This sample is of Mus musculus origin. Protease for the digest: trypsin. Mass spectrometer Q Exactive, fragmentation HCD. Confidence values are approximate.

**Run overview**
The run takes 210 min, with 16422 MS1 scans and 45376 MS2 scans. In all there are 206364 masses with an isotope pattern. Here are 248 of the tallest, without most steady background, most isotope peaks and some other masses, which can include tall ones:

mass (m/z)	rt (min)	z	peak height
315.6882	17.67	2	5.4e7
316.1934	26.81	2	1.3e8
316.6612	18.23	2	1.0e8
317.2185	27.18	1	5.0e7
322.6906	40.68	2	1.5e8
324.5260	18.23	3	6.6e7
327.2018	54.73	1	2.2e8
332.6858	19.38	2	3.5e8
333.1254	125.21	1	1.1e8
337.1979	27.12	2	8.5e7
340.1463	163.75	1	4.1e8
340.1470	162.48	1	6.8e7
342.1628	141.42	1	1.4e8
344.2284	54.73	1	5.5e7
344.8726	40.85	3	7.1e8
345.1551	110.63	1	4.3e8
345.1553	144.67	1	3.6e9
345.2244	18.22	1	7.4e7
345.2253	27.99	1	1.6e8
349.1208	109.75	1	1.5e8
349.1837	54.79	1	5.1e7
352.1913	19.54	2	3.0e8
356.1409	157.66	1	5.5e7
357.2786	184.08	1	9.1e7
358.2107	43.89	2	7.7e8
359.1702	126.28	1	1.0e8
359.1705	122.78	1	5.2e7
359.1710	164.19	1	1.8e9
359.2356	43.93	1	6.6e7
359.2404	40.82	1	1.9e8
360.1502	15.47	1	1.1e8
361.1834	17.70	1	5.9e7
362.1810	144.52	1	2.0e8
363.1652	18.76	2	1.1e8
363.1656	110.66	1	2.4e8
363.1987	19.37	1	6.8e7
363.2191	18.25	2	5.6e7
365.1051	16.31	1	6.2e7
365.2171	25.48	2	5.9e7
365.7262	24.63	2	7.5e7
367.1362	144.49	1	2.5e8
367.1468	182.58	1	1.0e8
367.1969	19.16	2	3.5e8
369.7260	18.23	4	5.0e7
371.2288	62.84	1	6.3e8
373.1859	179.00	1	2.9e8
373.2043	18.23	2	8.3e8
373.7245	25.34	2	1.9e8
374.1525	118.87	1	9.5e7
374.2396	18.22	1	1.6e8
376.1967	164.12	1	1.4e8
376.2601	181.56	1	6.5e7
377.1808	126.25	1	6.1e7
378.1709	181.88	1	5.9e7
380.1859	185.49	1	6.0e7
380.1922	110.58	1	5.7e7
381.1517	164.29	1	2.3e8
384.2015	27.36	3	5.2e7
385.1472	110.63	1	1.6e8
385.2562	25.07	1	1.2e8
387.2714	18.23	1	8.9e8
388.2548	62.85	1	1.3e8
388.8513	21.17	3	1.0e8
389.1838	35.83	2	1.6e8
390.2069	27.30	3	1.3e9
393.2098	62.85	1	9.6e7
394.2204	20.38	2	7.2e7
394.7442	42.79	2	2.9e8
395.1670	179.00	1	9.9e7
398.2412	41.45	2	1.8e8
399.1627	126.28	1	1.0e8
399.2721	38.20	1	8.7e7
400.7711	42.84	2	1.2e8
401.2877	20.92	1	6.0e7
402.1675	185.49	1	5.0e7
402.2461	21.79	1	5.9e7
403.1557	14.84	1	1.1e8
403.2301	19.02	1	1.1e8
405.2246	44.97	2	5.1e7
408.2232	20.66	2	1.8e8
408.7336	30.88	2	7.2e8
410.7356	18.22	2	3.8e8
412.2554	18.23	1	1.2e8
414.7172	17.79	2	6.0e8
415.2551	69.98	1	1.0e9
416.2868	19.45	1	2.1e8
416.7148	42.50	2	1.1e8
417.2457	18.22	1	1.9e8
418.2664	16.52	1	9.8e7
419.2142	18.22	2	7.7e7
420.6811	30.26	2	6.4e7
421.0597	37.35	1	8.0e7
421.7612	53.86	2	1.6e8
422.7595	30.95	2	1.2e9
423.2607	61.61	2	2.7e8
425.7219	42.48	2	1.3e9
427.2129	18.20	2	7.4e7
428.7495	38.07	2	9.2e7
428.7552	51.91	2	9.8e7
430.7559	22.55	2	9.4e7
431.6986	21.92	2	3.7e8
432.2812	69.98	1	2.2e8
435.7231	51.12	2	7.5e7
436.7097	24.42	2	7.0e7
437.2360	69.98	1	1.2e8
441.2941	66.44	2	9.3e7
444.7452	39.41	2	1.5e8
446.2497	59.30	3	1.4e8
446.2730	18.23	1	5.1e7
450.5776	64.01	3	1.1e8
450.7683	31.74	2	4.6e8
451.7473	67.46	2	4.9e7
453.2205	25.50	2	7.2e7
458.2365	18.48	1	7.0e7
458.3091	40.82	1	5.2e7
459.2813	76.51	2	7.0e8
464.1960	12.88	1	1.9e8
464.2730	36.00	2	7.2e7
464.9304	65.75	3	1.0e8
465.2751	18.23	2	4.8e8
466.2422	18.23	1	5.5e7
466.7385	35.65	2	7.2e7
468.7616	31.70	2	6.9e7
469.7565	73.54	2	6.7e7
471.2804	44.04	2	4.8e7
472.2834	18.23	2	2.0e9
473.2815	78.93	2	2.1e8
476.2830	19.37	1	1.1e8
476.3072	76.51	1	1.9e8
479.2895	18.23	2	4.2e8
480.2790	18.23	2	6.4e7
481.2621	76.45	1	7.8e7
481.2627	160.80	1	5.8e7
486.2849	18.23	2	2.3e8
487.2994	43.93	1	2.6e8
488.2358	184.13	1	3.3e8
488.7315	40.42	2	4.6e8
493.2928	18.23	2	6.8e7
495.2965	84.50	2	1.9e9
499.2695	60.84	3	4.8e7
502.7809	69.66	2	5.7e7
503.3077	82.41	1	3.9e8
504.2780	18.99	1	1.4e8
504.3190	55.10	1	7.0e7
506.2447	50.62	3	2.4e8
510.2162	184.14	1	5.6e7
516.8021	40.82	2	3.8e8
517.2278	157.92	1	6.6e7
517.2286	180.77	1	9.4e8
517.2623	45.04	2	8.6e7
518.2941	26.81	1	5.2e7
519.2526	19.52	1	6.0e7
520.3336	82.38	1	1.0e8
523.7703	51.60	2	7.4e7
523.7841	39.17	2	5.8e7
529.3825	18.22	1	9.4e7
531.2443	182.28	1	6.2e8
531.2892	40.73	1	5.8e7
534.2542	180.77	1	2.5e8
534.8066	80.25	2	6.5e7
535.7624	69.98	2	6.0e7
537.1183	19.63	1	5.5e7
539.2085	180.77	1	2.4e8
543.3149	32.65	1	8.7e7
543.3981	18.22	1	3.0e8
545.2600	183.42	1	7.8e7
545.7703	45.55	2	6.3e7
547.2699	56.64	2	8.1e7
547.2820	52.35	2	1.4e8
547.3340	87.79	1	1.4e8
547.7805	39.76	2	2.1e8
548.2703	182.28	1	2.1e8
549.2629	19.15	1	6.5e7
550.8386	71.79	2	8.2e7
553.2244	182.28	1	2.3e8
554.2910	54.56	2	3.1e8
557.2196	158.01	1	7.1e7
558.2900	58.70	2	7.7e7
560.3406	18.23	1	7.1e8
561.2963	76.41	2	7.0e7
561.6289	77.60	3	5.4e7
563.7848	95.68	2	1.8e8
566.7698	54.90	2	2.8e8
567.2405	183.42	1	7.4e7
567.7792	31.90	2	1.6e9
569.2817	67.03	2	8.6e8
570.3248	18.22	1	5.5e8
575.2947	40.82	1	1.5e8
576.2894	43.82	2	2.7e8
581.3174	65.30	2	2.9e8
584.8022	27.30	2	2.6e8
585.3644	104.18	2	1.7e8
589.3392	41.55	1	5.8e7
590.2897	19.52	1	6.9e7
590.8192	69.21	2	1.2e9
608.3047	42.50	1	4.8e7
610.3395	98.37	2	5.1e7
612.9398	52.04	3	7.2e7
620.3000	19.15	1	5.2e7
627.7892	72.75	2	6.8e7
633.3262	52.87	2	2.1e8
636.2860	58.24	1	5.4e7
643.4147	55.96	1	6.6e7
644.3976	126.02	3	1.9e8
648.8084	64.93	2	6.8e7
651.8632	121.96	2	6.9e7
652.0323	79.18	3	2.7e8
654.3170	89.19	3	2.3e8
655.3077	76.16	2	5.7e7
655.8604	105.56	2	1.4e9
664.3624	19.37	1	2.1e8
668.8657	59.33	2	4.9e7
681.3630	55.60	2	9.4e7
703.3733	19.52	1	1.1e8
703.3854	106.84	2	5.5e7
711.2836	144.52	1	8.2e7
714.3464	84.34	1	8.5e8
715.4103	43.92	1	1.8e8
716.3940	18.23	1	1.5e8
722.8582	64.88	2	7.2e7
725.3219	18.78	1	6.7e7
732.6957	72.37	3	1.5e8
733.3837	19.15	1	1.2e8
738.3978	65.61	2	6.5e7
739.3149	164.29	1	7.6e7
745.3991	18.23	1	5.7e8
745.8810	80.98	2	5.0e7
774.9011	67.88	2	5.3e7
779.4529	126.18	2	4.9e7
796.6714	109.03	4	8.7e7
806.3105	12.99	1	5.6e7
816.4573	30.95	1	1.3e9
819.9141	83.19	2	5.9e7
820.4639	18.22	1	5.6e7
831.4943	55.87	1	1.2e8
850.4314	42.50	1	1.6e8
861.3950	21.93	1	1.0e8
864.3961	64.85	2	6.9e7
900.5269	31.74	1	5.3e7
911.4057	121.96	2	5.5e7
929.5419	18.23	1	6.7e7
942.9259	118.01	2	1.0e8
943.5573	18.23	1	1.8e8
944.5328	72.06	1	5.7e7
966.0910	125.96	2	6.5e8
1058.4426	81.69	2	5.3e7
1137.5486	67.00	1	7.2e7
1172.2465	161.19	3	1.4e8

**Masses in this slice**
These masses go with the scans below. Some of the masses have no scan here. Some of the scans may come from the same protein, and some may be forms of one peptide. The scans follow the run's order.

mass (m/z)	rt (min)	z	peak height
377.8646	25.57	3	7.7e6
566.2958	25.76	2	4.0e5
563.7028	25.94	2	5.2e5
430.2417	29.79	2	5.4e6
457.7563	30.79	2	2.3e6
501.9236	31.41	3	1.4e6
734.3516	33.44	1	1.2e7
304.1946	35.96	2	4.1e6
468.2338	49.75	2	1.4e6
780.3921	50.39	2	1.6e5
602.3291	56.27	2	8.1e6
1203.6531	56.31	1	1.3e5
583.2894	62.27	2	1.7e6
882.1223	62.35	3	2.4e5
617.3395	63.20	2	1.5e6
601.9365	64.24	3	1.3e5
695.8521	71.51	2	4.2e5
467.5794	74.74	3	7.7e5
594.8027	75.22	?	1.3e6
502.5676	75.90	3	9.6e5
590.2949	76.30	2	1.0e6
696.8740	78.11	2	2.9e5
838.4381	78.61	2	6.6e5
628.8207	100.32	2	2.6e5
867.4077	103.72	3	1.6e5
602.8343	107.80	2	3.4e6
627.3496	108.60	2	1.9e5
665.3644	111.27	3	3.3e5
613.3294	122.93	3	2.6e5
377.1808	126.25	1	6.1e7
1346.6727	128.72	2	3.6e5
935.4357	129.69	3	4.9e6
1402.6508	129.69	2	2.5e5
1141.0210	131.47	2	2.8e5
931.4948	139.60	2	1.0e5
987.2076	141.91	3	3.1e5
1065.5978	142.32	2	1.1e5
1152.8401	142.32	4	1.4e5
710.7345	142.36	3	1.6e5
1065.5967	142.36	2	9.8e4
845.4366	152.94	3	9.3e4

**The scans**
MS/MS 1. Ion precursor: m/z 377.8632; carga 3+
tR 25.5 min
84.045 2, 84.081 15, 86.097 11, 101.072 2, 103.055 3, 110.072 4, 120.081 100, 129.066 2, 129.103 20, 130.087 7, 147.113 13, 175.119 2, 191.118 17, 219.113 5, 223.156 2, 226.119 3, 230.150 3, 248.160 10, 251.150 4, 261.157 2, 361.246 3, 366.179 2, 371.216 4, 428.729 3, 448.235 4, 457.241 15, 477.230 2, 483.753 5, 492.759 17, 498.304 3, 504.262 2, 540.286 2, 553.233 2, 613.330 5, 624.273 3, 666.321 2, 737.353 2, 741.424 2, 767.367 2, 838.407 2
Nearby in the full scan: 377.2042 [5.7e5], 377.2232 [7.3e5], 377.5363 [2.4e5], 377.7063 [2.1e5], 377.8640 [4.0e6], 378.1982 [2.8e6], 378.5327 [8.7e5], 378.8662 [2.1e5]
Fragment ions: 147.113 is y1 +K; 248.160 is y2 +T; 361.246 is y3 +L; 498.304 is y4 +H; 613.330 is y5 +D; 741.424 is y6 +K; 371.216 is y6^2; 428.729 is y7^2 +D; 457.241 is y8^2 +G; 492.759 is y9^2 +A; 219.113 is b2 +FA; 129.103 is y1-H2O; 130.087 is y1-NH3; 230.150 is y2-H2O; 448.235 is y8-H2O^2; 483.753 is y9-H2O^2; 191.118 is a2; 101.072 is int AG-CO; 129.066 is int AG; 223.156 is int HL-CO; 251.150 is int HL; 366.179 is int DHL; 84.081 is immonium K-NH3; 86.097 is immonium L/I; 110.072 is immonium H; 120.081 is immonium F
Hits:
1) FAGDKDHLTK [90%]
Source protein: Protein S100-A10 (S100a10, P08207)

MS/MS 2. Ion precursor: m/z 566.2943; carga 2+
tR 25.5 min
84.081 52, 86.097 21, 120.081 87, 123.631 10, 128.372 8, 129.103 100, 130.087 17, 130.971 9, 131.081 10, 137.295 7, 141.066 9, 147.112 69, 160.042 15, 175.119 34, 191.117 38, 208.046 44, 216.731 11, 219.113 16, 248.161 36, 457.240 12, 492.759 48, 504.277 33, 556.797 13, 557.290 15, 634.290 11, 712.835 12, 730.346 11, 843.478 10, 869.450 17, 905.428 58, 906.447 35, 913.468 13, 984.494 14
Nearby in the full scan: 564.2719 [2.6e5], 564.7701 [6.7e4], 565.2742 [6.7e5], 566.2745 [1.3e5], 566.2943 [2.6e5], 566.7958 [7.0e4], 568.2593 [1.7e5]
Same neutral mass as scan 1, in a different charge state and at about the same time. The peaks in common include that scan's b2, y1, y2, y8^2 and y9^2.
Fragment ions: 147.112 is y1 +K; 248.161 is y2 +T; 913.468 is y8; 457.240 is y8^2; 492.759 is y9^2 +A; 219.113 is b2 +FA; 634.290 is b6; 129.103 is y1-H2O; 130.087 is y1-NH3; 191.117 is a2; 557.290 is p-H2O^2; 84.081 is immonium K-NH3; 86.097 is immonium L/I; 120.081 is immonium F
Hits:
1) FAGDKDHLTK [99%]
Source protein: Protein S100-A10 (S100a10, P08207)

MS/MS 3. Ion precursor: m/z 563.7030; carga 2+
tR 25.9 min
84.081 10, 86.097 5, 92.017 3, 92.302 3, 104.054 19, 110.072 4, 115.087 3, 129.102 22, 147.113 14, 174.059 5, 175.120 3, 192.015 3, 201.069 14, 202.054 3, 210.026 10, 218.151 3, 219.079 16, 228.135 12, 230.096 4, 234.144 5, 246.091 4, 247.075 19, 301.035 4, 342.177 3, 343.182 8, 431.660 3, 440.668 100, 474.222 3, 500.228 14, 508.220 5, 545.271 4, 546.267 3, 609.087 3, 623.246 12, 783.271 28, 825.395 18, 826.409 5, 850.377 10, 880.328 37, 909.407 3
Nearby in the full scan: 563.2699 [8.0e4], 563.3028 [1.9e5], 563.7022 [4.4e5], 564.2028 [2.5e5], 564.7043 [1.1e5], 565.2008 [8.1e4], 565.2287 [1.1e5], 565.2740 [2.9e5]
Fragment ions: 147.113 is y1 +K; 234.144 is y2 +S; 508.220 is y4 +NC[Carbamidomethyl]; 623.246 is y5 +D; 783.271 is y6 +C[Carbamidomethyl]; 880.328 is y7 +P; 440.668 is y7^2; 247.075 is b2 +MD; 129.102 is y1-H2O; 431.660 is y7-H2O^2; 219.079 is a2; 84.081 is immonium K-NH3; 104.054 is immonium M
Hits:
1) MDPC[Carbamidomethyl]DNC[Carbamidomethyl]SK [99%]
Source protein: Probable proton-coupled zinc antiporter SLC30A4 (Slc30a4, O35149)

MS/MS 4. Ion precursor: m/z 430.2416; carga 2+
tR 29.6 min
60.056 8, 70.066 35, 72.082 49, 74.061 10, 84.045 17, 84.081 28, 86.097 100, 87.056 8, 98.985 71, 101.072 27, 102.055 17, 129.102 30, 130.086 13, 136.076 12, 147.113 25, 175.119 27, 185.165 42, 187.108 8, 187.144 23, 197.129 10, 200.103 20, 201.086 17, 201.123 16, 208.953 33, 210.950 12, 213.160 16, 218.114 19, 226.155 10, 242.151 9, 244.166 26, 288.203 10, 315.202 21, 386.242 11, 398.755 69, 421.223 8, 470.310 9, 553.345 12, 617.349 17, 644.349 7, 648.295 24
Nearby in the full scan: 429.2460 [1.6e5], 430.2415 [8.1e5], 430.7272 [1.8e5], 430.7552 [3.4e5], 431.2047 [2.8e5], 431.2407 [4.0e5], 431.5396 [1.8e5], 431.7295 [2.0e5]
Fragment ions: 147.113 is y1 +K; 315.202 is y3 +PA; 386.242 is y4 +A; 213.160 is b2 +VL; 129.102 is y1-H2O; 130.086 is y1-NH3; 201.123 is y2-NH3; 185.165 is a2; 70.066 is immonium P; 72.082 is immonium V; 74.061 is immonium T; 84.081 is immonium K-NH3; 86.097 is immonium L/I
Hits:
1) VLC[Carbamidomethyl]TAPAK [95%]
Source protein: Motile sperm domain-containing protein 3 (Mospd3, Q8BGG6)

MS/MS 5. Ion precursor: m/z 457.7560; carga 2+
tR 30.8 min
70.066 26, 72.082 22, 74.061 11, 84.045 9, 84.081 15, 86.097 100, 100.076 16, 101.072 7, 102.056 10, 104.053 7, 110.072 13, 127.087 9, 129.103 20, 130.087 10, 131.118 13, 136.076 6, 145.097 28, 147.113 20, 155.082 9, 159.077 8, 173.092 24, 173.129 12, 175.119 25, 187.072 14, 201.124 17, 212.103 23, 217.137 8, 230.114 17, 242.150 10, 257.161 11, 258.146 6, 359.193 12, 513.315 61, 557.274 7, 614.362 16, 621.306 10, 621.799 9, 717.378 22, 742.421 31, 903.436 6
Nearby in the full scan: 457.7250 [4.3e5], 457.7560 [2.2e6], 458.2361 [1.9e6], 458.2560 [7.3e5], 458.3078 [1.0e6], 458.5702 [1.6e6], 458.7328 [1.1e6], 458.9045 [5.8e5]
Fragment ions: 175.119 is y1 +R; 513.315 is y5; 257.161 is y5^2; 614.362 is y6 +T; 742.421 is y8 +GA; 173.092 is b2 +AT; 230.114 is b3 +G; 155.082 is b2-H2O; 212.103 is b3-H2O; 145.097 is a2; 159.077 is int TG; 242.150 is int IAG; 70.066 is immonium P; 74.061 is immonium T; 86.097 is immonium L/I
Hits:
1) ATGATPIAGR [99%]
Source protein: Small ribosomal subunit protein uS2 (Rpsa, P14206)

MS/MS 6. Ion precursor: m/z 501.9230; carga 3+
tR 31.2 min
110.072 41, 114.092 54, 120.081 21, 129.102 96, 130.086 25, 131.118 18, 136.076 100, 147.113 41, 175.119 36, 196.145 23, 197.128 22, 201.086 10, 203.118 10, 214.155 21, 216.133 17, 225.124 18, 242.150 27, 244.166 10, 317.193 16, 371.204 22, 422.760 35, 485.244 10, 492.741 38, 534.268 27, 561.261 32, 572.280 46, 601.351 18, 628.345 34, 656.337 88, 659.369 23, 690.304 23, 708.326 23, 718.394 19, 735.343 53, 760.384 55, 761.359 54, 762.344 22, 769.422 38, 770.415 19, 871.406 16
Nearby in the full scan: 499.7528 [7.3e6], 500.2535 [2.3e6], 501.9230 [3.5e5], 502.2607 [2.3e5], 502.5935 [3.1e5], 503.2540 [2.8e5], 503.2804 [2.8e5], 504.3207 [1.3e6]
Fragment ions: 147.113 is y1 +K; 485.244 is y4 +SNH; 572.280 is y5 +S; 735.343 is y6 +Y; 656.337 is b6; 769.422 is b7 +I; 129.102 is y1-H2O; 130.086 is y1-NH3; 628.345 is a6; 110.072 is immonium H; 136.076 is immonium Y
Hits:
1) SDRPTVIYSSNHK [90%]
Source protein: DNA damage-binding protein 1 (Ddb1, Q3U1J4)

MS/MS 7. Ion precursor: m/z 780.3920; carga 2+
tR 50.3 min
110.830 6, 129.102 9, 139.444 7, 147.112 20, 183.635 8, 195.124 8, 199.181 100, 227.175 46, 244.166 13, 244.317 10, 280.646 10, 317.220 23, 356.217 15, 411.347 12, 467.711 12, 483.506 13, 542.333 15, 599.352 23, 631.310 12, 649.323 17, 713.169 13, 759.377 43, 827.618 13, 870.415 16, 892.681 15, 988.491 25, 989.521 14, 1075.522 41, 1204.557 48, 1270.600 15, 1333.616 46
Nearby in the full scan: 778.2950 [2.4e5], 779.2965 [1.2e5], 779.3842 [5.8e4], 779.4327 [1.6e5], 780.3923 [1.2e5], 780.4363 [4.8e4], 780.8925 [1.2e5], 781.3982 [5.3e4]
Fragment ions: 147.112 is y1 +K; 317.220 is y3 +AV; 542.333 is y5 +PQ; 599.352 is y6 +G; 759.377 is y7 +C[Carbamidomethyl]; 988.491 is y9 +TQ; 1075.522 is y10 +S; 1204.557 is y11 +E; 1333.616 is y12 +E; 227.175 is b2 +II; 356.217 is b3 +E; 129.102 is y1-H2O; 870.415 is y8-NH3; 199.181 is a2
Hits:
1) IIEESTQC[Carbamidomethyl]GPQAVK [99%]
Source protein: DNA-directed RNA polymerase I subunit RPA1 (Polr1a, O35134)

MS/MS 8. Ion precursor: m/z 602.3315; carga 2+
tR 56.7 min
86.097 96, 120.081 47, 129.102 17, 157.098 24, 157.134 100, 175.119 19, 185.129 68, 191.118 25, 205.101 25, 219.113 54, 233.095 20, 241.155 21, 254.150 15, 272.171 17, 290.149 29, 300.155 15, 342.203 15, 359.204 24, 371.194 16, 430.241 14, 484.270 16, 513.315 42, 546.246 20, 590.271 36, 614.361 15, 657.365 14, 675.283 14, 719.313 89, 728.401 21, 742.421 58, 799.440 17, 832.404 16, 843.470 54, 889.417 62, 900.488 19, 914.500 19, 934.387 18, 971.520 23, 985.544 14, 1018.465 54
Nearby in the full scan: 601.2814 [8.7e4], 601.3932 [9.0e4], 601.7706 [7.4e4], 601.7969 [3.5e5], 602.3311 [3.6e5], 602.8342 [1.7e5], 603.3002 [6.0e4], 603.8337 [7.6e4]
Compared with scan 5, this peptide measures about 289.15 Da heavier. Shared peaks include scan 5's y1, y5, y6 and y8.
Fragment ions: 175.119 is y1 +R; 513.315 is y5; 614.361 is y6 +T; 742.421 is y8 +GA; 843.470 is y9 +T; 914.500 is y10 +A; 985.544 is y11 +A; 219.113 is b2 +FA; 290.149 is b3 +A; 484.270 is y11-H2O^2; 191.118 is a2; 86.097 is immonium L/I; 120.081 is immonium F
Hits:
1) FAAATGATPIAGR [99%]
Source protein: Small ribosomal subunit protein uS2 (Rpsa, P14206)
Probably co-isolated: ALEGIEC[Carbamidomethyl]ASPR, 2+, precursor 601.80. Ions: 185.129 is b2; 272.171 is y2; 359.204 is y3; 371.194 is b4; 430.241 is y4; 590.271 is y5; 719.313 is y6; 832.404 is y7; 889.417 is y8; 1018.465 is y9

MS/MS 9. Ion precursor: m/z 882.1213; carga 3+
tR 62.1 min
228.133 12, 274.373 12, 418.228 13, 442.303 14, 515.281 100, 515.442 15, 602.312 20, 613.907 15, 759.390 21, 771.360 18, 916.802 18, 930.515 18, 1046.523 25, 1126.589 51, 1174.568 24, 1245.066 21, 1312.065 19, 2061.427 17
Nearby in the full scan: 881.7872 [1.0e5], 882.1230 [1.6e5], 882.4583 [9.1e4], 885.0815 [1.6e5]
Fragment ions: -
Hits: unassigned

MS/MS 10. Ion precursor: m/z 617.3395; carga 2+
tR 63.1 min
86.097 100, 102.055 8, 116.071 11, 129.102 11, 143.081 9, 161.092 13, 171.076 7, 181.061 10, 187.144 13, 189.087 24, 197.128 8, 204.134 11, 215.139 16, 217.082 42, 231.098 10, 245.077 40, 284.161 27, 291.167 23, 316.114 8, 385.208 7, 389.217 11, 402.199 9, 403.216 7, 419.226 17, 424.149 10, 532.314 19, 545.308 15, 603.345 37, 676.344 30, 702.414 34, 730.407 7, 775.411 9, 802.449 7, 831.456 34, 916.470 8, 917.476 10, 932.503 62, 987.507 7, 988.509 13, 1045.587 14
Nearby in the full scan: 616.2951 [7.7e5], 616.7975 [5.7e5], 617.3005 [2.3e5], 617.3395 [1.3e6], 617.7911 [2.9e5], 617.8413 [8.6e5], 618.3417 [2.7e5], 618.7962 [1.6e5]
Fragment ions: 204.134 is y2 +GK; 291.167 is y3 +S; 419.226 is y4 +Q; 532.314 is y5 +L; 603.345 is y6 +A; 702.414 is y7 +V; 831.456 is y8 +E; 932.503 is y9 +T; 1045.587 is y10 +I; 189.087 is b2 +ST; 403.216 is b4 +IT; 129.102 is y1-H2O; 402.199 is y4-NH3; 171.076 is b2-H2O; 284.161 is b3-H2O; 385.208 is b4-H2O; 161.092 is a2; 187.144 is int TI-CO; 197.128 is int TI-H2O; 215.139 is int TI; 231.098 is int TE; 86.097 is immonium L/I; 102.055 is immonium E
Hits:
1) STITEVALQSGK [99%]
Source protein: Heme A synthase COX15 (Cox15, Q8BJ03)

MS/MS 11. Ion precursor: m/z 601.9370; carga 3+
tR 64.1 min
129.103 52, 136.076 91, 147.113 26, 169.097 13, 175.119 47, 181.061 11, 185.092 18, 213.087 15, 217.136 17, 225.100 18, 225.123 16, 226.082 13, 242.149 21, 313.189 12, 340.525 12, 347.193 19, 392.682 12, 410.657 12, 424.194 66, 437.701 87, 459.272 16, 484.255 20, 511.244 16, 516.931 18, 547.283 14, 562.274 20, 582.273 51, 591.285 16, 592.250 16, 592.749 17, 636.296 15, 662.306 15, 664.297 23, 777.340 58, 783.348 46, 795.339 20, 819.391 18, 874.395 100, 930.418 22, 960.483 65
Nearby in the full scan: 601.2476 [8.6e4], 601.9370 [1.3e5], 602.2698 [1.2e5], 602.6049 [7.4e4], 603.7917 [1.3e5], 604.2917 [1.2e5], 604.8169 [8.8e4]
Fragment ions: 147.113 is y1 +K; 547.283 is y5; 662.306 is y6 +D; 777.340 is y7 +D; 874.395 is y8 +P; 437.701 is y8^2; 225.100 is b2 +SH; 424.194 is b4 +AQ; 783.348 is b7 +PFD; 930.418 is b8 +F; 129.103 is y1-H2O
Hits:
1) SHAQPFDFPDDSQNAK [99%]
Source protein: Gap junction alpha-1 protein (Gja1, P23242)

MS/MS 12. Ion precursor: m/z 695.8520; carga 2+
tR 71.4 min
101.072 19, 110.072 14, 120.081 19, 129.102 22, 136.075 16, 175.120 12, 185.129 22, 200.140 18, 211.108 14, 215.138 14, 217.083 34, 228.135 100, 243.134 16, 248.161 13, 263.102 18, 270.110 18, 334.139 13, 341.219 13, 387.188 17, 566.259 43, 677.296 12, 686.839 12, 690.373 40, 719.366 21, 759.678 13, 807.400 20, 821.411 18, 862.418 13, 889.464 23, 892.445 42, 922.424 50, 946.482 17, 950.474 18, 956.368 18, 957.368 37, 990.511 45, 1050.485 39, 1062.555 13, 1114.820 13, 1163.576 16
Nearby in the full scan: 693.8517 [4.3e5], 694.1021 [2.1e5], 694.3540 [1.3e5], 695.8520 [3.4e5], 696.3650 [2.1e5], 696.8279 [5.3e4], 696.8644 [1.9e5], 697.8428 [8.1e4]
Fragment ions: 248.161 is y2 +TK; 566.259 is y5 +GTC[Carbamidomethyl]; 807.400 is y7 +LQ; 922.424 is y8 +D; 1050.485 is y9 +Q; 1163.576 is y10 +L; 228.135 is b2 +IN; 341.219 is b3 +L; 129.102 is y1-H2O; 677.296 is y6-NH3; 211.108 is b2-NH3; 200.140 is a2; 686.839 is p-H2O^2; 101.072 is immonium Q
Hits:
1) INLQDLQGTC[Carbamidomethyl]TK [99%]
Source protein: 3-hydroxy-3-methylglutaryl-coenzyme A reductase (Hmgcr, Q01237)

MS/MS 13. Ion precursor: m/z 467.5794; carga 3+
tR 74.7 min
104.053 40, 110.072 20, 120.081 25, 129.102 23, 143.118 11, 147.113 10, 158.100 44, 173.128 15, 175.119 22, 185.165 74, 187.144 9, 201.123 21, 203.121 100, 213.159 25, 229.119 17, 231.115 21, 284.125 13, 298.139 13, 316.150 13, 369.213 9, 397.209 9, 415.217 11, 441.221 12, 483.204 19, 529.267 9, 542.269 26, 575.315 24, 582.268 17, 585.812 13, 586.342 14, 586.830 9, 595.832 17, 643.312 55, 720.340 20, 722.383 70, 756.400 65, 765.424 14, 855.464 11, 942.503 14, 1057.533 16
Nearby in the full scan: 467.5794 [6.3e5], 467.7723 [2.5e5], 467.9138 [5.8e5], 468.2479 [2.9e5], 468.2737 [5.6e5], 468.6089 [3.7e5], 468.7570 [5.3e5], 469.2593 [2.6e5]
Fragment ions: 175.119 is y1 +R; 441.221 is y3 +HE; 542.269 is y4 +T; 643.312 is y5 +T; 756.400 is y6 +L; 855.464 is y7 +V; 942.503 is y8 +S; 1057.533 is y9 +D; 529.267 is y9^2; 585.812 is y10^2 +L; 231.115 is b2 +MV; 203.121 is a2; 185.165 is int VL-CO; 201.123 is int LD-CO; 213.159 is int VL; 229.119 is int LD; 298.139 is int LDS-H2O; 316.150 is int LDS; 415.217 is int VLDS; 104.053 is immonium M; 110.072 is immonium H
Hits:
1) MVLDSVLTTHER [99%]
Source protein: Large ribosomal subunit protein mL48 (Mrpl48, Q8JZS9)

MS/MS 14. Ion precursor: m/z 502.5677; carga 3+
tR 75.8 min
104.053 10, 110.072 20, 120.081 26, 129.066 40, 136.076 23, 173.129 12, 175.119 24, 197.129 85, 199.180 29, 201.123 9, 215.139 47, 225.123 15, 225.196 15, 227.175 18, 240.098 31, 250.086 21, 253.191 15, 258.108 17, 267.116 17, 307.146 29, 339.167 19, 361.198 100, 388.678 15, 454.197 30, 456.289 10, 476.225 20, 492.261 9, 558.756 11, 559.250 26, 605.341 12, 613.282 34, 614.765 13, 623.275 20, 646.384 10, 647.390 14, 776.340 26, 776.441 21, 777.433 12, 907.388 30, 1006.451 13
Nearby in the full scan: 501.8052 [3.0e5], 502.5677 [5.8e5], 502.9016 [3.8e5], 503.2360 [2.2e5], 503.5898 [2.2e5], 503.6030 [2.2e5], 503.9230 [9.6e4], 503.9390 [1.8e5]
Fragment ions: 175.119 is y1 +R; 361.198 is y2 +W; 476.225 is y3 +D; 613.282 is y4 +H; 307.146 is y4^2; 388.678 is y5^2 +Y; 907.388 is y6 +M; 454.197 is y6^2; 1006.451 is y7 +V; 558.756 is y8-H2O^2; 559.250 is y8-NH3^2; 623.275 is y9-H2O^2; 225.123 is b2-H2O; 215.139 is a2; 240.098 is int EQ-H2O; 258.108 is int EQ; 104.053 is immonium M; 110.072 is immonium H; 136.076 is immonium Y
Hits:
1) EIEQVMYHDWR [99%]
Source protein: Small ribosomal subunit protein mS34 (Mrps34, Q9JIK9)

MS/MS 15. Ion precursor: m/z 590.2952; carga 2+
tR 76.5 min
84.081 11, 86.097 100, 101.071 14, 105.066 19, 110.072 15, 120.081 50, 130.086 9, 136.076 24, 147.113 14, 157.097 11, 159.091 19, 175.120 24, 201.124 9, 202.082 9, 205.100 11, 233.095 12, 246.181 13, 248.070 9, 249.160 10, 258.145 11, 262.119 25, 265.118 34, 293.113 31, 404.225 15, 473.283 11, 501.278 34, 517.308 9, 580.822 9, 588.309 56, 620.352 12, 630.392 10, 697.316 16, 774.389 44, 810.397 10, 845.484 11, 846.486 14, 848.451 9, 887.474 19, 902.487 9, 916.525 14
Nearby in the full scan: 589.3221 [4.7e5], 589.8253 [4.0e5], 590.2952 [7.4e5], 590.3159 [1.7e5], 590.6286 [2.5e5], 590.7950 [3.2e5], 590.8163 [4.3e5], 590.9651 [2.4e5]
Fragment ions: 175.120 is y1 +R; 404.225 is y4 +SAA; 501.278 is y5 +P; 588.309 is y6 +S; 774.389 is y7 +W; 887.474 is y8 +L; 293.113 is b2 +EY; 265.118 is a2; 86.097 is immonium L/I; 136.076 is immonium Y; 159.091 is immonium W
Hits:
1) EYLWSPSAAR [99%]
Source protein: Neuropilin-2 (Nrp2, O35375)

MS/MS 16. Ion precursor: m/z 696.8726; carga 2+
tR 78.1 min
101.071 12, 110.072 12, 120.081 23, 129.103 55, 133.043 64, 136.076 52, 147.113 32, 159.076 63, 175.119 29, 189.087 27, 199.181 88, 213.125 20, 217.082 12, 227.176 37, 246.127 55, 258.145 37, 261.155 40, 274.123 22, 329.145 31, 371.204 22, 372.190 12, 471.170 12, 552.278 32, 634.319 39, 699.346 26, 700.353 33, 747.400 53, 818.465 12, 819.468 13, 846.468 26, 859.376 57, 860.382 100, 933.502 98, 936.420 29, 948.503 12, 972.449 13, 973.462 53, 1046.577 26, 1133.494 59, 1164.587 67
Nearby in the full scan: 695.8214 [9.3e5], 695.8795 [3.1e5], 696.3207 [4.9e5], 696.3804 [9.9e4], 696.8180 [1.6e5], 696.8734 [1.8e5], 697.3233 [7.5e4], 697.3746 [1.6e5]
Fragment ions: 175.119 is y1 +R; 634.319 is y6; 747.400 is y7 +I; 1046.577 is y10 +ISV; 189.087 is b2 +ST; 846.468 is b9; 933.502 is b10 +S; 329.145 is b4-H2O; 818.465 is a9
Hits:
1) STGTISVISSGLDR [99%]
Source protein: Cadherin-3 (Cdh3, P10287)
Probably co-isolated: TGVC[Carbamidomethyl]IC[Carbamidomethyl]FYQNK, 2+, precursor 695.32. Ions: 147.113 is y1; 159.076 is b2; 258.145 is b3; 261.155 is y2; 552.278 is y4; 699.346 is y5; 859.376 is y6

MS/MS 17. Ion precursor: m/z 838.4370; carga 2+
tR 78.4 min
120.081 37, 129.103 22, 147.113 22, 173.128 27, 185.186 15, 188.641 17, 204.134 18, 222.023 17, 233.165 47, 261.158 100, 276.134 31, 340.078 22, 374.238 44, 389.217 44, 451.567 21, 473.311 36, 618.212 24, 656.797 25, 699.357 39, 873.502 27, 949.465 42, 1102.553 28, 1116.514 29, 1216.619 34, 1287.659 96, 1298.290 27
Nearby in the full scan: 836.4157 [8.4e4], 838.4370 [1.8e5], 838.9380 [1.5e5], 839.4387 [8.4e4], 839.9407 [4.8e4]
Fragment ions: 147.113 is y1 +K; 374.238 is y3 +LN; 473.311 is y4 +V; 873.502 is y8; 1102.553 is y10 +ND; 1216.619 is y11 +N; 1287.659 is y12 +A; 261.158 is b2 +IF; 389.217 is b3 +Q; 129.103 is y1-H2O; 699.357 is y13-H2O^2; 233.165 is a2; 276.134 is int FQ; 120.081 is immonium F
Hits:
1) IFQANNDATEVVLNK [99%]
Source protein: Neuropilin-2 (Nrp2, O35375)

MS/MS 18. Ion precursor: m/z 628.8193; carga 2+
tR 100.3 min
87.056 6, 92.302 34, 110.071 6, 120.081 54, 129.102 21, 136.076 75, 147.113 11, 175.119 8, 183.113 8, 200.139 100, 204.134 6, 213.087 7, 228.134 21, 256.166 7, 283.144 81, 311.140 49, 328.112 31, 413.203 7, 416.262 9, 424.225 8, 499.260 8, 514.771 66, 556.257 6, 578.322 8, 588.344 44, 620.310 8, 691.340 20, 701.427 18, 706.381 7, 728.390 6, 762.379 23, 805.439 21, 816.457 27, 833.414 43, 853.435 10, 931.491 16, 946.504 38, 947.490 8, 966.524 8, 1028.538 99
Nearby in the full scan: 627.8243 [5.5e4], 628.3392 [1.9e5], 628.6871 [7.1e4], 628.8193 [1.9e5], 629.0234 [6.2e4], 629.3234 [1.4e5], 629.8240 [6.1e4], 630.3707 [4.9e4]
Fragment ions: 147.113 is y1 +K; 204.134 is y2 +G; 691.340 is y6; 762.379 is y7 +A; 833.414 is y8 +A; 946.504 is y9 +L; 311.140 is b2 +YF; 424.225 is b3 +L; 129.102 is y1-H2O; 283.144 is a2; 620.310 is p-NH3^2; 256.166 is int LAA; 120.081 is immonium F; 136.076 is immonium Y
Hits:
1) YFLAALC[Carbamidomethyl]DVGK [90%]
Source protein: Tripartite motif-containing protein 59 (Trim59, Q922Y2)
Probably co-isolated: NLPDDITAALGR, 2+, precursor 628.34. Ions: 175.119 is y1; 228.134 is b2; 416.262 is y4; 588.344 is y6; 701.427 is y7; 816.457 is y8; 1028.538 is y10

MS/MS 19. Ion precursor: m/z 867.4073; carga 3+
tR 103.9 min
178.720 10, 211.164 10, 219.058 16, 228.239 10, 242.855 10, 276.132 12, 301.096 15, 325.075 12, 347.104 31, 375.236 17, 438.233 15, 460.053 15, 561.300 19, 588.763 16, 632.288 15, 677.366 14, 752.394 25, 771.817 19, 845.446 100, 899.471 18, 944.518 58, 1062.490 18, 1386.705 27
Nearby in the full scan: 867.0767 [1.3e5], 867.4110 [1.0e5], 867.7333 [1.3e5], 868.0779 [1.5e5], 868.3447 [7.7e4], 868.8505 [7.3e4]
Fragment ions: -
Hits: not identified

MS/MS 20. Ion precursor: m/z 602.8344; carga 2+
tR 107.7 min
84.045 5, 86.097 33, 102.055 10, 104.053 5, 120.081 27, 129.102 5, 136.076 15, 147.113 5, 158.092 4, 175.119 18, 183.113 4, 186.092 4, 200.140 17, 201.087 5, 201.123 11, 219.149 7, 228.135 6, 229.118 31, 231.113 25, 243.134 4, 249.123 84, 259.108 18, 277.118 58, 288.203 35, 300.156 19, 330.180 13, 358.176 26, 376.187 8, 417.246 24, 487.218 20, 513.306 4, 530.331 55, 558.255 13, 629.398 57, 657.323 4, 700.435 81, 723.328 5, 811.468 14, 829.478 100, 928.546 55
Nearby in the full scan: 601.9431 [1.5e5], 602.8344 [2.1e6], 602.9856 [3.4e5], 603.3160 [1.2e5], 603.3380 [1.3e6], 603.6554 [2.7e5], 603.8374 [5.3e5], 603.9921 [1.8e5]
Fragment ions: 175.119 is y1 +R; 288.203 is y2 +L; 417.246 is y3 +E; 530.331 is y4 +L; 629.398 is y5 +V; 700.435 is y6 +A; 829.478 is y7 +E; 928.546 is y8 +V; 277.118 is b2 +EF; 376.187 is b3 +V; 158.092 is y1-NH3; 513.306 is y4-NH3; 811.468 is y7-H2O; 259.108 is b2-H2O; 358.176 is b3-H2O; 487.218 is b4-H2O; 558.255 is b5-H2O; 657.323 is b6-H2O; 102.055 is a1; 249.123 is a2; 201.087 is int EA; 201.123 is int VE-CO; 229.118 is int VE; 243.134 is int LE; 300.156 is int VEA; 84.045 is immonium E-H2O; 86.097 is immonium L/I; 120.081 is immonium F
Hits:
1) EFVEAVLELR [99%]
Source protein: Core histone macro-H2A.1 (Macroh2a1, Q9QZQ8)

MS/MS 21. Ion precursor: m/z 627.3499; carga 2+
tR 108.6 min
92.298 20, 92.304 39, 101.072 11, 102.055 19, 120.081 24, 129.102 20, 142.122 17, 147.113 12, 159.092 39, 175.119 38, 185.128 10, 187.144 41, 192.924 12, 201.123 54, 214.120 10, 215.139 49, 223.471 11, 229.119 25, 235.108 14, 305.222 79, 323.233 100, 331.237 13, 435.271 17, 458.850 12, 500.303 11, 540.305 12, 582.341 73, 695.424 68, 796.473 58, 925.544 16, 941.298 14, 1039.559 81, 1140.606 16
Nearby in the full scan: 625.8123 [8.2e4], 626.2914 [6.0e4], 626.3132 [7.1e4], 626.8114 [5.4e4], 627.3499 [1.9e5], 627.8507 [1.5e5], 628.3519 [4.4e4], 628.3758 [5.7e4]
Fragment ions: 175.119 is y1 +R; 435.271 is y3 +FL; 582.341 is y4 +F; 695.424 is y5 +L; 796.473 is y6 +T; 1039.559 is y8 +DQ; 1140.606 is y9 +T; 215.139 is b2 +LT; 187.144 is a2; 101.072 is immonium Q; 120.081 is immonium F
Hits:
1) LTDQTLFFLR [99%]
Source protein: Lysine-specific demethylase 2A (Kdm2a, P59997)

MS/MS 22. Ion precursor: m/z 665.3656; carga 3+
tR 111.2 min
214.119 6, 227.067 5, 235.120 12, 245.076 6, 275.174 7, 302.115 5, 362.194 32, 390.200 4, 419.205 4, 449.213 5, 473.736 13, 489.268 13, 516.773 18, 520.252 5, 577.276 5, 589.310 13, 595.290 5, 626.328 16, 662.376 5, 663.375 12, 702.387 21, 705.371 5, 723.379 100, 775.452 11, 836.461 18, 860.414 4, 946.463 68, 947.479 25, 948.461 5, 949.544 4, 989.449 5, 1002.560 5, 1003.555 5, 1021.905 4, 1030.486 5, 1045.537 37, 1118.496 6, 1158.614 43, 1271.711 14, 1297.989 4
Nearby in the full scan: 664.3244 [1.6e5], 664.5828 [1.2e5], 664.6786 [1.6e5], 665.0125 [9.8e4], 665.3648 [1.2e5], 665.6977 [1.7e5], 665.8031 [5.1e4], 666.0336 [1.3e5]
Fragment ions: 275.174 is y3 +AGK; 390.200 is y4 +D; 489.268 is y5 +V; 626.328 is y6 +H; 723.379 is y7 +P; 362.194 is y7^2; 836.461 is y8 +I; 949.544 is y9 +L; 419.205 is b3 +RFD; 589.310 is b5 +LG; 702.387 is b6 +L; 946.463 is b8 +ED; 473.736 is b8^2; 1045.537 is b9 +V; 1158.614 is b10 +L; 1271.711 is b11 +I; 705.371 is y7-H2O; 227.067 is int ED-H2O; 235.120 is int PH; 245.076 is int ED; 449.213 is int PHVD; 520.252 is int PHVDA; 577.276 is int PHVDAG
Hits:
1) RFDLGLEDVLIPHVDAGK [99%]
Source protein: Mannosyl-oligosaccharide 1,2-alpha-mannosidase IB (Man1a2, P39098)

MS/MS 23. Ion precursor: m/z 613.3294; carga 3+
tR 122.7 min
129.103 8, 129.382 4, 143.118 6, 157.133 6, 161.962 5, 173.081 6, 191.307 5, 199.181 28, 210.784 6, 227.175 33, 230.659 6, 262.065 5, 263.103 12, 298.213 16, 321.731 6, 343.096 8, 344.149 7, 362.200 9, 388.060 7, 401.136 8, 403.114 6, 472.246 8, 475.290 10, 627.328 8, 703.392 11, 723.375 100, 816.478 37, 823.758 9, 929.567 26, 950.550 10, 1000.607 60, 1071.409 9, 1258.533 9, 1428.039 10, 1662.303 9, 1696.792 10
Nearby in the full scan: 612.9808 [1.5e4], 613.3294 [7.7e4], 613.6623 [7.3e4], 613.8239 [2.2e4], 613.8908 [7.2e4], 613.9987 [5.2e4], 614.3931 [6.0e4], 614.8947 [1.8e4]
Against scan 22, the neutral mass is about 156.11 Da lighter. Shared peaks include scan 22's y7 and y7^2. Moved by the same mass: scan 22's b3 to 263.103 (b2 here).
Fragment ions: 723.375 is y7; 362.200 is y7^2; 703.392 is y13^2; 263.103 is b2 +FD; 129.103 is y1-H2O; 472.246 is y5-NH3
Hits:
1) FDLGLEDVLIPHVDAGK [60%]
Source protein: Mannosyl-oligosaccharide 1,2-alpha-mannosidase IB (Man1a2, P39098), if the peptide is right
Probably co-isolated: LIALLEVLSQK, 2+, precursor 613.89. Ions: 227.175 is b2; 298.213 is b3; 475.290 is y4; 816.478 is y7; 929.567 is y8; 1000.607 is y9

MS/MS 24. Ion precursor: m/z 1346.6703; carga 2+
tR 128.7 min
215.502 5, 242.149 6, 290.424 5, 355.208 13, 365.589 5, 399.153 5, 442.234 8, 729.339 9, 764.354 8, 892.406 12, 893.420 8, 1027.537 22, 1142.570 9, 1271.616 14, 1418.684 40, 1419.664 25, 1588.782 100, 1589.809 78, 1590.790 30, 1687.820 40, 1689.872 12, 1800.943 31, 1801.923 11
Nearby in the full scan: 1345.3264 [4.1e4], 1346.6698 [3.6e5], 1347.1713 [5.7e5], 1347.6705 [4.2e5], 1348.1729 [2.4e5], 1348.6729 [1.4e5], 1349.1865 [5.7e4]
Fragment ions: 355.208 is y3 +HAK; 1027.537 is y9; 1142.570 is y10 +D; 1271.616 is y11 +E; 1418.684 is y12 +F; 1588.782 is y14 +GL; 1687.820 is y15 +V; 1800.943 is y16 +L; 242.149 is b2 +LQ; 442.234 is b4 +EA; 729.339 is b7 +SEA; 892.406 is b8 +Y
Hits:
1) LQEASEAYLVGLFEDTNLC[Carbamidomethyl]AIHAK [90%]
Source protein: Histone H3.2 (H3c2, P84228) (or a close relative)

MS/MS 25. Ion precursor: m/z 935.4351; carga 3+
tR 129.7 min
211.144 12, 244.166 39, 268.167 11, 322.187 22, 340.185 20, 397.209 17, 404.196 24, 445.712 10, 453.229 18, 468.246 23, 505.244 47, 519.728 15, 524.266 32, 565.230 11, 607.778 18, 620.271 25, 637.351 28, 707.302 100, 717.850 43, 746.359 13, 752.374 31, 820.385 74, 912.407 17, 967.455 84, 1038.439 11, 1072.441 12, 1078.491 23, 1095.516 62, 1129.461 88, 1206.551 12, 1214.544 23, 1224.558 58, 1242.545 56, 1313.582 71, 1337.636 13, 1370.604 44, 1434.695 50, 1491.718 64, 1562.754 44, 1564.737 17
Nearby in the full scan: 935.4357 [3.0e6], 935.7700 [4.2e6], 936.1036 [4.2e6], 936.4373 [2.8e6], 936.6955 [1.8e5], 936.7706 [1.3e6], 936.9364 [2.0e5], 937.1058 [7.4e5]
Fragment ions: 244.166 is y2 +PK; 404.196 is y3 +C[Carbamidomethyl]; 505.244 is y4 +T; 620.271 is y5 +D; 707.302 is y6 +S; 820.385 is y7 +I; 967.455 is y8 +F; 1095.516 is y9 +Q; 1224.558 is y10 +E; 1337.636 is y11 +L; 1434.695 is y12 +P; 717.850 is y12^2; 1491.718 is y13 +G; 746.359 is y13^2; 1562.754 is y14 +A; 322.187 is b3 +AIH; 453.229 is b4 +M; 524.266 is b5 +A; 637.351 is b6 +L; 752.374 is b7 +D; 912.407 is b8 +C[Carbamidomethyl]; 1072.441 is b9 +C[Carbamidomethyl]; 1129.461 is b10 +G; 565.230 is b10^2; 1242.545 is b11 +I; 1313.582 is b12 +A; 1370.604 is b13 +G; 1078.491 is y9-NH3; 1206.551 is y10-H2O; 1214.544 is a11; 211.144 is int PL; 268.167 is int GPL; 340.185 is int PLE; 397.209 is int GPLE; 468.246 is int PLEQ
Hits:
1) AIHMALDC[Carbamidomethyl]C[Carbamidomethyl]GIAGPLEQFISDTC[Carbamidomethyl]PK [99%]
Source protein: CD9 antigen (Cd9, P40240)

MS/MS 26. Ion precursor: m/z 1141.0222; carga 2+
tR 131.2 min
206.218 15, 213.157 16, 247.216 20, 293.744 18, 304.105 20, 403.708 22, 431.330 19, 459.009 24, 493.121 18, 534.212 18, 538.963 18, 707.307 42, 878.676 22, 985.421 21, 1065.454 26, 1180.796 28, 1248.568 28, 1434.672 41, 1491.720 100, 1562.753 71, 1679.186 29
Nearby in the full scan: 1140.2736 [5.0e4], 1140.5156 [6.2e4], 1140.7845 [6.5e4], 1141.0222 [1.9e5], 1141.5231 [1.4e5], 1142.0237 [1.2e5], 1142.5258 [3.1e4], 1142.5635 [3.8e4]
Relative to scan 25, the neutral mass is about 523.25 Da lighter. Shared peaks include scan 25's y6, y12, y13 and y14.
Fragment ions: 707.307 is y6; 1434.672 is y12; 1491.720 is y13 +G; 1562.753 is y14 +A
Hits:
1) LDC[Carbamidomethyl]C[Carbamidomethyl]GIAGPLEQFISDTC[Carbamidomethyl]PK [60%]
Source protein: CD9 antigen (Cd9, P40240), if the peptide is right

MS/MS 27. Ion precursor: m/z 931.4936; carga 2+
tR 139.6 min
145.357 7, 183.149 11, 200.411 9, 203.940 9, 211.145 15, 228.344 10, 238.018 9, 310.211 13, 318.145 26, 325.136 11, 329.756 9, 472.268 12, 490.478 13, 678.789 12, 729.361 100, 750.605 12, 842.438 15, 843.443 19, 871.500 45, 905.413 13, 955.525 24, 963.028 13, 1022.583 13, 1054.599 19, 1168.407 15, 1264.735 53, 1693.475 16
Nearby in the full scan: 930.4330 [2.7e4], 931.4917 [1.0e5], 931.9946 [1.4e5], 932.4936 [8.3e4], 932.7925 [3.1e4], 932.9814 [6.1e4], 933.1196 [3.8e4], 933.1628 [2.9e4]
Fragment ions: 472.268 is y4; 729.361 is y6 +PC[Carbamidomethyl]; 842.438 is y7 +L; 955.525 is y8 +L; 1054.599 is y9 +V; 1264.735 is y11 +PI; 318.145 is b3-H2O; 183.149 is int PI-CO; 211.145 is int PI; 310.211 is int PIV
Hits:
1) STFFDPIVLLPC[Carbamidomethyl]DLPK [90%]
Source protein: Lysophospholipid acyltransferase LPCAT4 (Lpcat4, Q6NVG1)

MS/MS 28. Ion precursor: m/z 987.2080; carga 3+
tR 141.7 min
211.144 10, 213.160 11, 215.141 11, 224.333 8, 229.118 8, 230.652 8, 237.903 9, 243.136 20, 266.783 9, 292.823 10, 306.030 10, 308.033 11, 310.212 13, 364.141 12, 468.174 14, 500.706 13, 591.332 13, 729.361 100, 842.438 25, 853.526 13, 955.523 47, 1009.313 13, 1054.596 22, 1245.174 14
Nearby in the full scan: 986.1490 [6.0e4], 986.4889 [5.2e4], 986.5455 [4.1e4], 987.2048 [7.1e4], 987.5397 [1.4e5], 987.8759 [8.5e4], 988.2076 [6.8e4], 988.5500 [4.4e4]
Relative to scan 27, this peptide measures about 1097.63 Da heavier. The peaks in common include that scan's y6, y7, y8 and y9.
Fragment ions: 729.361 is y6; 842.438 is y7 +L; 955.523 is y8 +L; 1054.596 is y9 +V; 243.136 is b2 +LE; 215.141 is a2; 211.144 is int PI; 213.160 is int VL; 229.118 is int DL; 310.212 is int PVL
Hits:
1) LEAPVLVAAPHSTFFDPIVLLPC[Carbamidomethyl]DLPK [60%]
Source protein: Lysophospholipid acyltransferase LPCAT4 (Lpcat4, Q6NVG1), if the peptide is right

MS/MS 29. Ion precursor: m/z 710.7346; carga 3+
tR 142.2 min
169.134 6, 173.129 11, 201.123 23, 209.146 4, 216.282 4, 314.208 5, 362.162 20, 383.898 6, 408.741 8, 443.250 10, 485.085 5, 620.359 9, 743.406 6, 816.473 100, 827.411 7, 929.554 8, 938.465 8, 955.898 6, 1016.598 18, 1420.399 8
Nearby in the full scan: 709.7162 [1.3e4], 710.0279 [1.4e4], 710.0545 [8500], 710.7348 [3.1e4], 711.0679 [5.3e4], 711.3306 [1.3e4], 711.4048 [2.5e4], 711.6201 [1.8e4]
Fragment ions: 620.359 is y5; 816.473 is y7 +PV; 408.741 is y7^2; 929.554 is y8 +L; 1016.598 is y9 +S; 201.123 is b2 +SI; 314.208 is b3 +I; 443.250 is b4 +E; 743.406 is y14-H2O^2; 173.129 is a2
Hits:
1) SIIEIASTGIESLPVNFALR [90%]
Source protein: Tripartite motif-containing protein 59 (Trim59, Q922Y2)

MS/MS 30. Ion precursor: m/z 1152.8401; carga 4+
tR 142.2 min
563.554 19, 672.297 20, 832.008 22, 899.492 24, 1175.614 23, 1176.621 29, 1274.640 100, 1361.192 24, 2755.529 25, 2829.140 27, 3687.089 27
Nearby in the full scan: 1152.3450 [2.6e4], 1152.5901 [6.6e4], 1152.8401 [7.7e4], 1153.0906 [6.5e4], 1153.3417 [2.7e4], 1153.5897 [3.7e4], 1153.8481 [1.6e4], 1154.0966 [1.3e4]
Fragment ions: 1175.614 is y10; 1274.640 is y22^2; 899.492 is b8; 672.297 is int PC[Carbamidomethyl]SIVD; 1176.621 is y10 13C
Hits:
1) VLWLTASQPC[Carbamidomethyl]SIVDVEFLPVYQPSLEESKDPTLYANNVQR via the M+2 peak [60%]
Source protein: Lysophospholipid acyltransferase LPCAT4 (Lpcat4, Q6NVG1), if the peptide is right

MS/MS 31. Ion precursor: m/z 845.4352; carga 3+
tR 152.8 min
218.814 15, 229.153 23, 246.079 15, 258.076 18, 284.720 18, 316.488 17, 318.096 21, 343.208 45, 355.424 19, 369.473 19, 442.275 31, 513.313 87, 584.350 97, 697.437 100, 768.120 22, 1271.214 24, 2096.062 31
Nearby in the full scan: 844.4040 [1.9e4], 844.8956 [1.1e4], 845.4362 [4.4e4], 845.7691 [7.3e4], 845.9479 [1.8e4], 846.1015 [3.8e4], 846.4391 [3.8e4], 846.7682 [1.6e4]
Fragment ions: 343.208 is y3 +PAR; 442.275 is y4 +V; 513.313 is y5 +A; 584.350 is y6 +A; 697.437 is y7 +L
Hits:
1) LLEQGC[Carbamidomethyl]TDFTTDLETILAAVPAR [60%]
Source protein: Probable ATP-dependent RNA helicase DDX49 (Ddx49, Q4FZF3), if the peptide is right

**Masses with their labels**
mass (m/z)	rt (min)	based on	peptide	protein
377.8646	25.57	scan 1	FAGDKDHLTK	S100a10
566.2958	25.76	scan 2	FAGDKDHLTK	S100a10
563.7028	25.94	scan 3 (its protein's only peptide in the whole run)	MDPC[Carbamidomethyl]DNC[Carbamidomethyl]SK	Slc30a4 (rests on one peptide)
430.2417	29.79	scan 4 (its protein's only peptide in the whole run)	VLC[Carbamidomethyl]TAPAK	Mospd3 (rests on one peptide)
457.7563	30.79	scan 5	ATGATPIAGR	Rpsa
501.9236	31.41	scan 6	SDRPTVIYSSNHK	Ddb1
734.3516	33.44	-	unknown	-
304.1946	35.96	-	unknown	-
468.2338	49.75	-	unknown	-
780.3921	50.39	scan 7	IIEESTQC[Carbamidomethyl]GPQAVK	Polr1a
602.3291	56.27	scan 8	FAAATGATPIAGR	Rpsa
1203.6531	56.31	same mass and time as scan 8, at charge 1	FAAATGATPIAGR	Rpsa
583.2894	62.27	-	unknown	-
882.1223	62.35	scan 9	unknown	-
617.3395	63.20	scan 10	STITEVALQSGK	Cox15
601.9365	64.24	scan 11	SHAQPFDFPDDSQNAK	Gja1
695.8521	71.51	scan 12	INLQDLQGTC[Carbamidomethyl]TK	Hmgcr
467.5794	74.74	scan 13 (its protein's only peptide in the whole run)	MVLDSVLTTHER	Mrpl48 (rests on one peptide)
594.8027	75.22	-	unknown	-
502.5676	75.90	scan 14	EIEQVMYHDWR	Mrps34
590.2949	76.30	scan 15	EYLWSPSAAR	Nrp2
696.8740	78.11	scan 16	STGTISVISSGLDR	Cdh3
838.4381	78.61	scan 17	IFQANNDATEVVLNK	Nrp2
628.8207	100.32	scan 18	YFLAALC[Carbamidomethyl]DVGK	Trim59
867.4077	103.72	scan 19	unknown	-
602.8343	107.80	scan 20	EFVEAVLELR	Macroh2a1
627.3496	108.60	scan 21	LTDQTLFFLR	Kdm2a
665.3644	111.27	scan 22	RFDLGLEDVLIPHVDAGK	Man1a2
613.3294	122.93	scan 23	FDLGLEDVLIPHVDAGK (uncertain)	Man1a2, if the peptide is right
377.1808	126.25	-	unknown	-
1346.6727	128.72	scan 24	LQEASEAYLVGLFEDTNLC[Carbamidomethyl]AIHAK	H3c2 (or a close relative)
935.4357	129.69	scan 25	AIHMALDC[Carbamidomethyl]C[Carbamidomethyl]GIAGPLEQFISDTC[Carbamidomethyl]PK	Cd9
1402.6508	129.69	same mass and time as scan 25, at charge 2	AIHMALDC[Carbamidomethyl]C[Carbamidomethyl]GIAGPLEQFISDTC[Carbamidomethyl]PK	Cd9
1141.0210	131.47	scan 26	LDC[Carbamidomethyl]C[Carbamidomethyl]GIAGPLEQFISDTC[Carbamidomethyl]PK (uncertain)	Cd9, if the peptide is right
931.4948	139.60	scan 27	STFFDPIVLLPC[Carbamidomethyl]DLPK	Lpcat4
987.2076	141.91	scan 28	LEAPVLVAAPHSTFFDPIVLLPC[Carbamidomethyl]DLPK (uncertain)	Lpcat4, if the peptide is right
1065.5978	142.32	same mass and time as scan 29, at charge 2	SIIEIASTGIESLPVNFALR	Trim59
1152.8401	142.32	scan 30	VLWLTASQPC[Carbamidomethyl]SIVDVEFLPVYQPSLEESKDPTLYANNVQR via the M+2 peak (uncertain)	Lpcat4, if the peptide is right
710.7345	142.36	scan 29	SIIEIASTGIESLPVNFALR	Trim59
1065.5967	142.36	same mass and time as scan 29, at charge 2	SIIEIASTGIESLPVNFALR	Trim59
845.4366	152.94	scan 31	LLEQGC[Carbamidomethyl]TDFTTDLETILAAVPAR (uncertain)	Ddx49, if the peptide is right

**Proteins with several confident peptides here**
- Scans 5 and 8: 2 peptides of Small ribosomal subunit protein uS2 (Rpsa, P14206). These scans cover residues 90-102 of its 295 residues.
- Scans 15 and 17: 2 peptides of Neuropilin-2 (Nrp2, O35375). These scans cover residues 383-397 and 457-466 of its 931 residues.
- Scans 18 and 29: 2 peptides of Tripartite motif-containing protein 59 (Trim59, Q922Y2). These scans cover residues 61-80 and 202-212 of its 403 residues.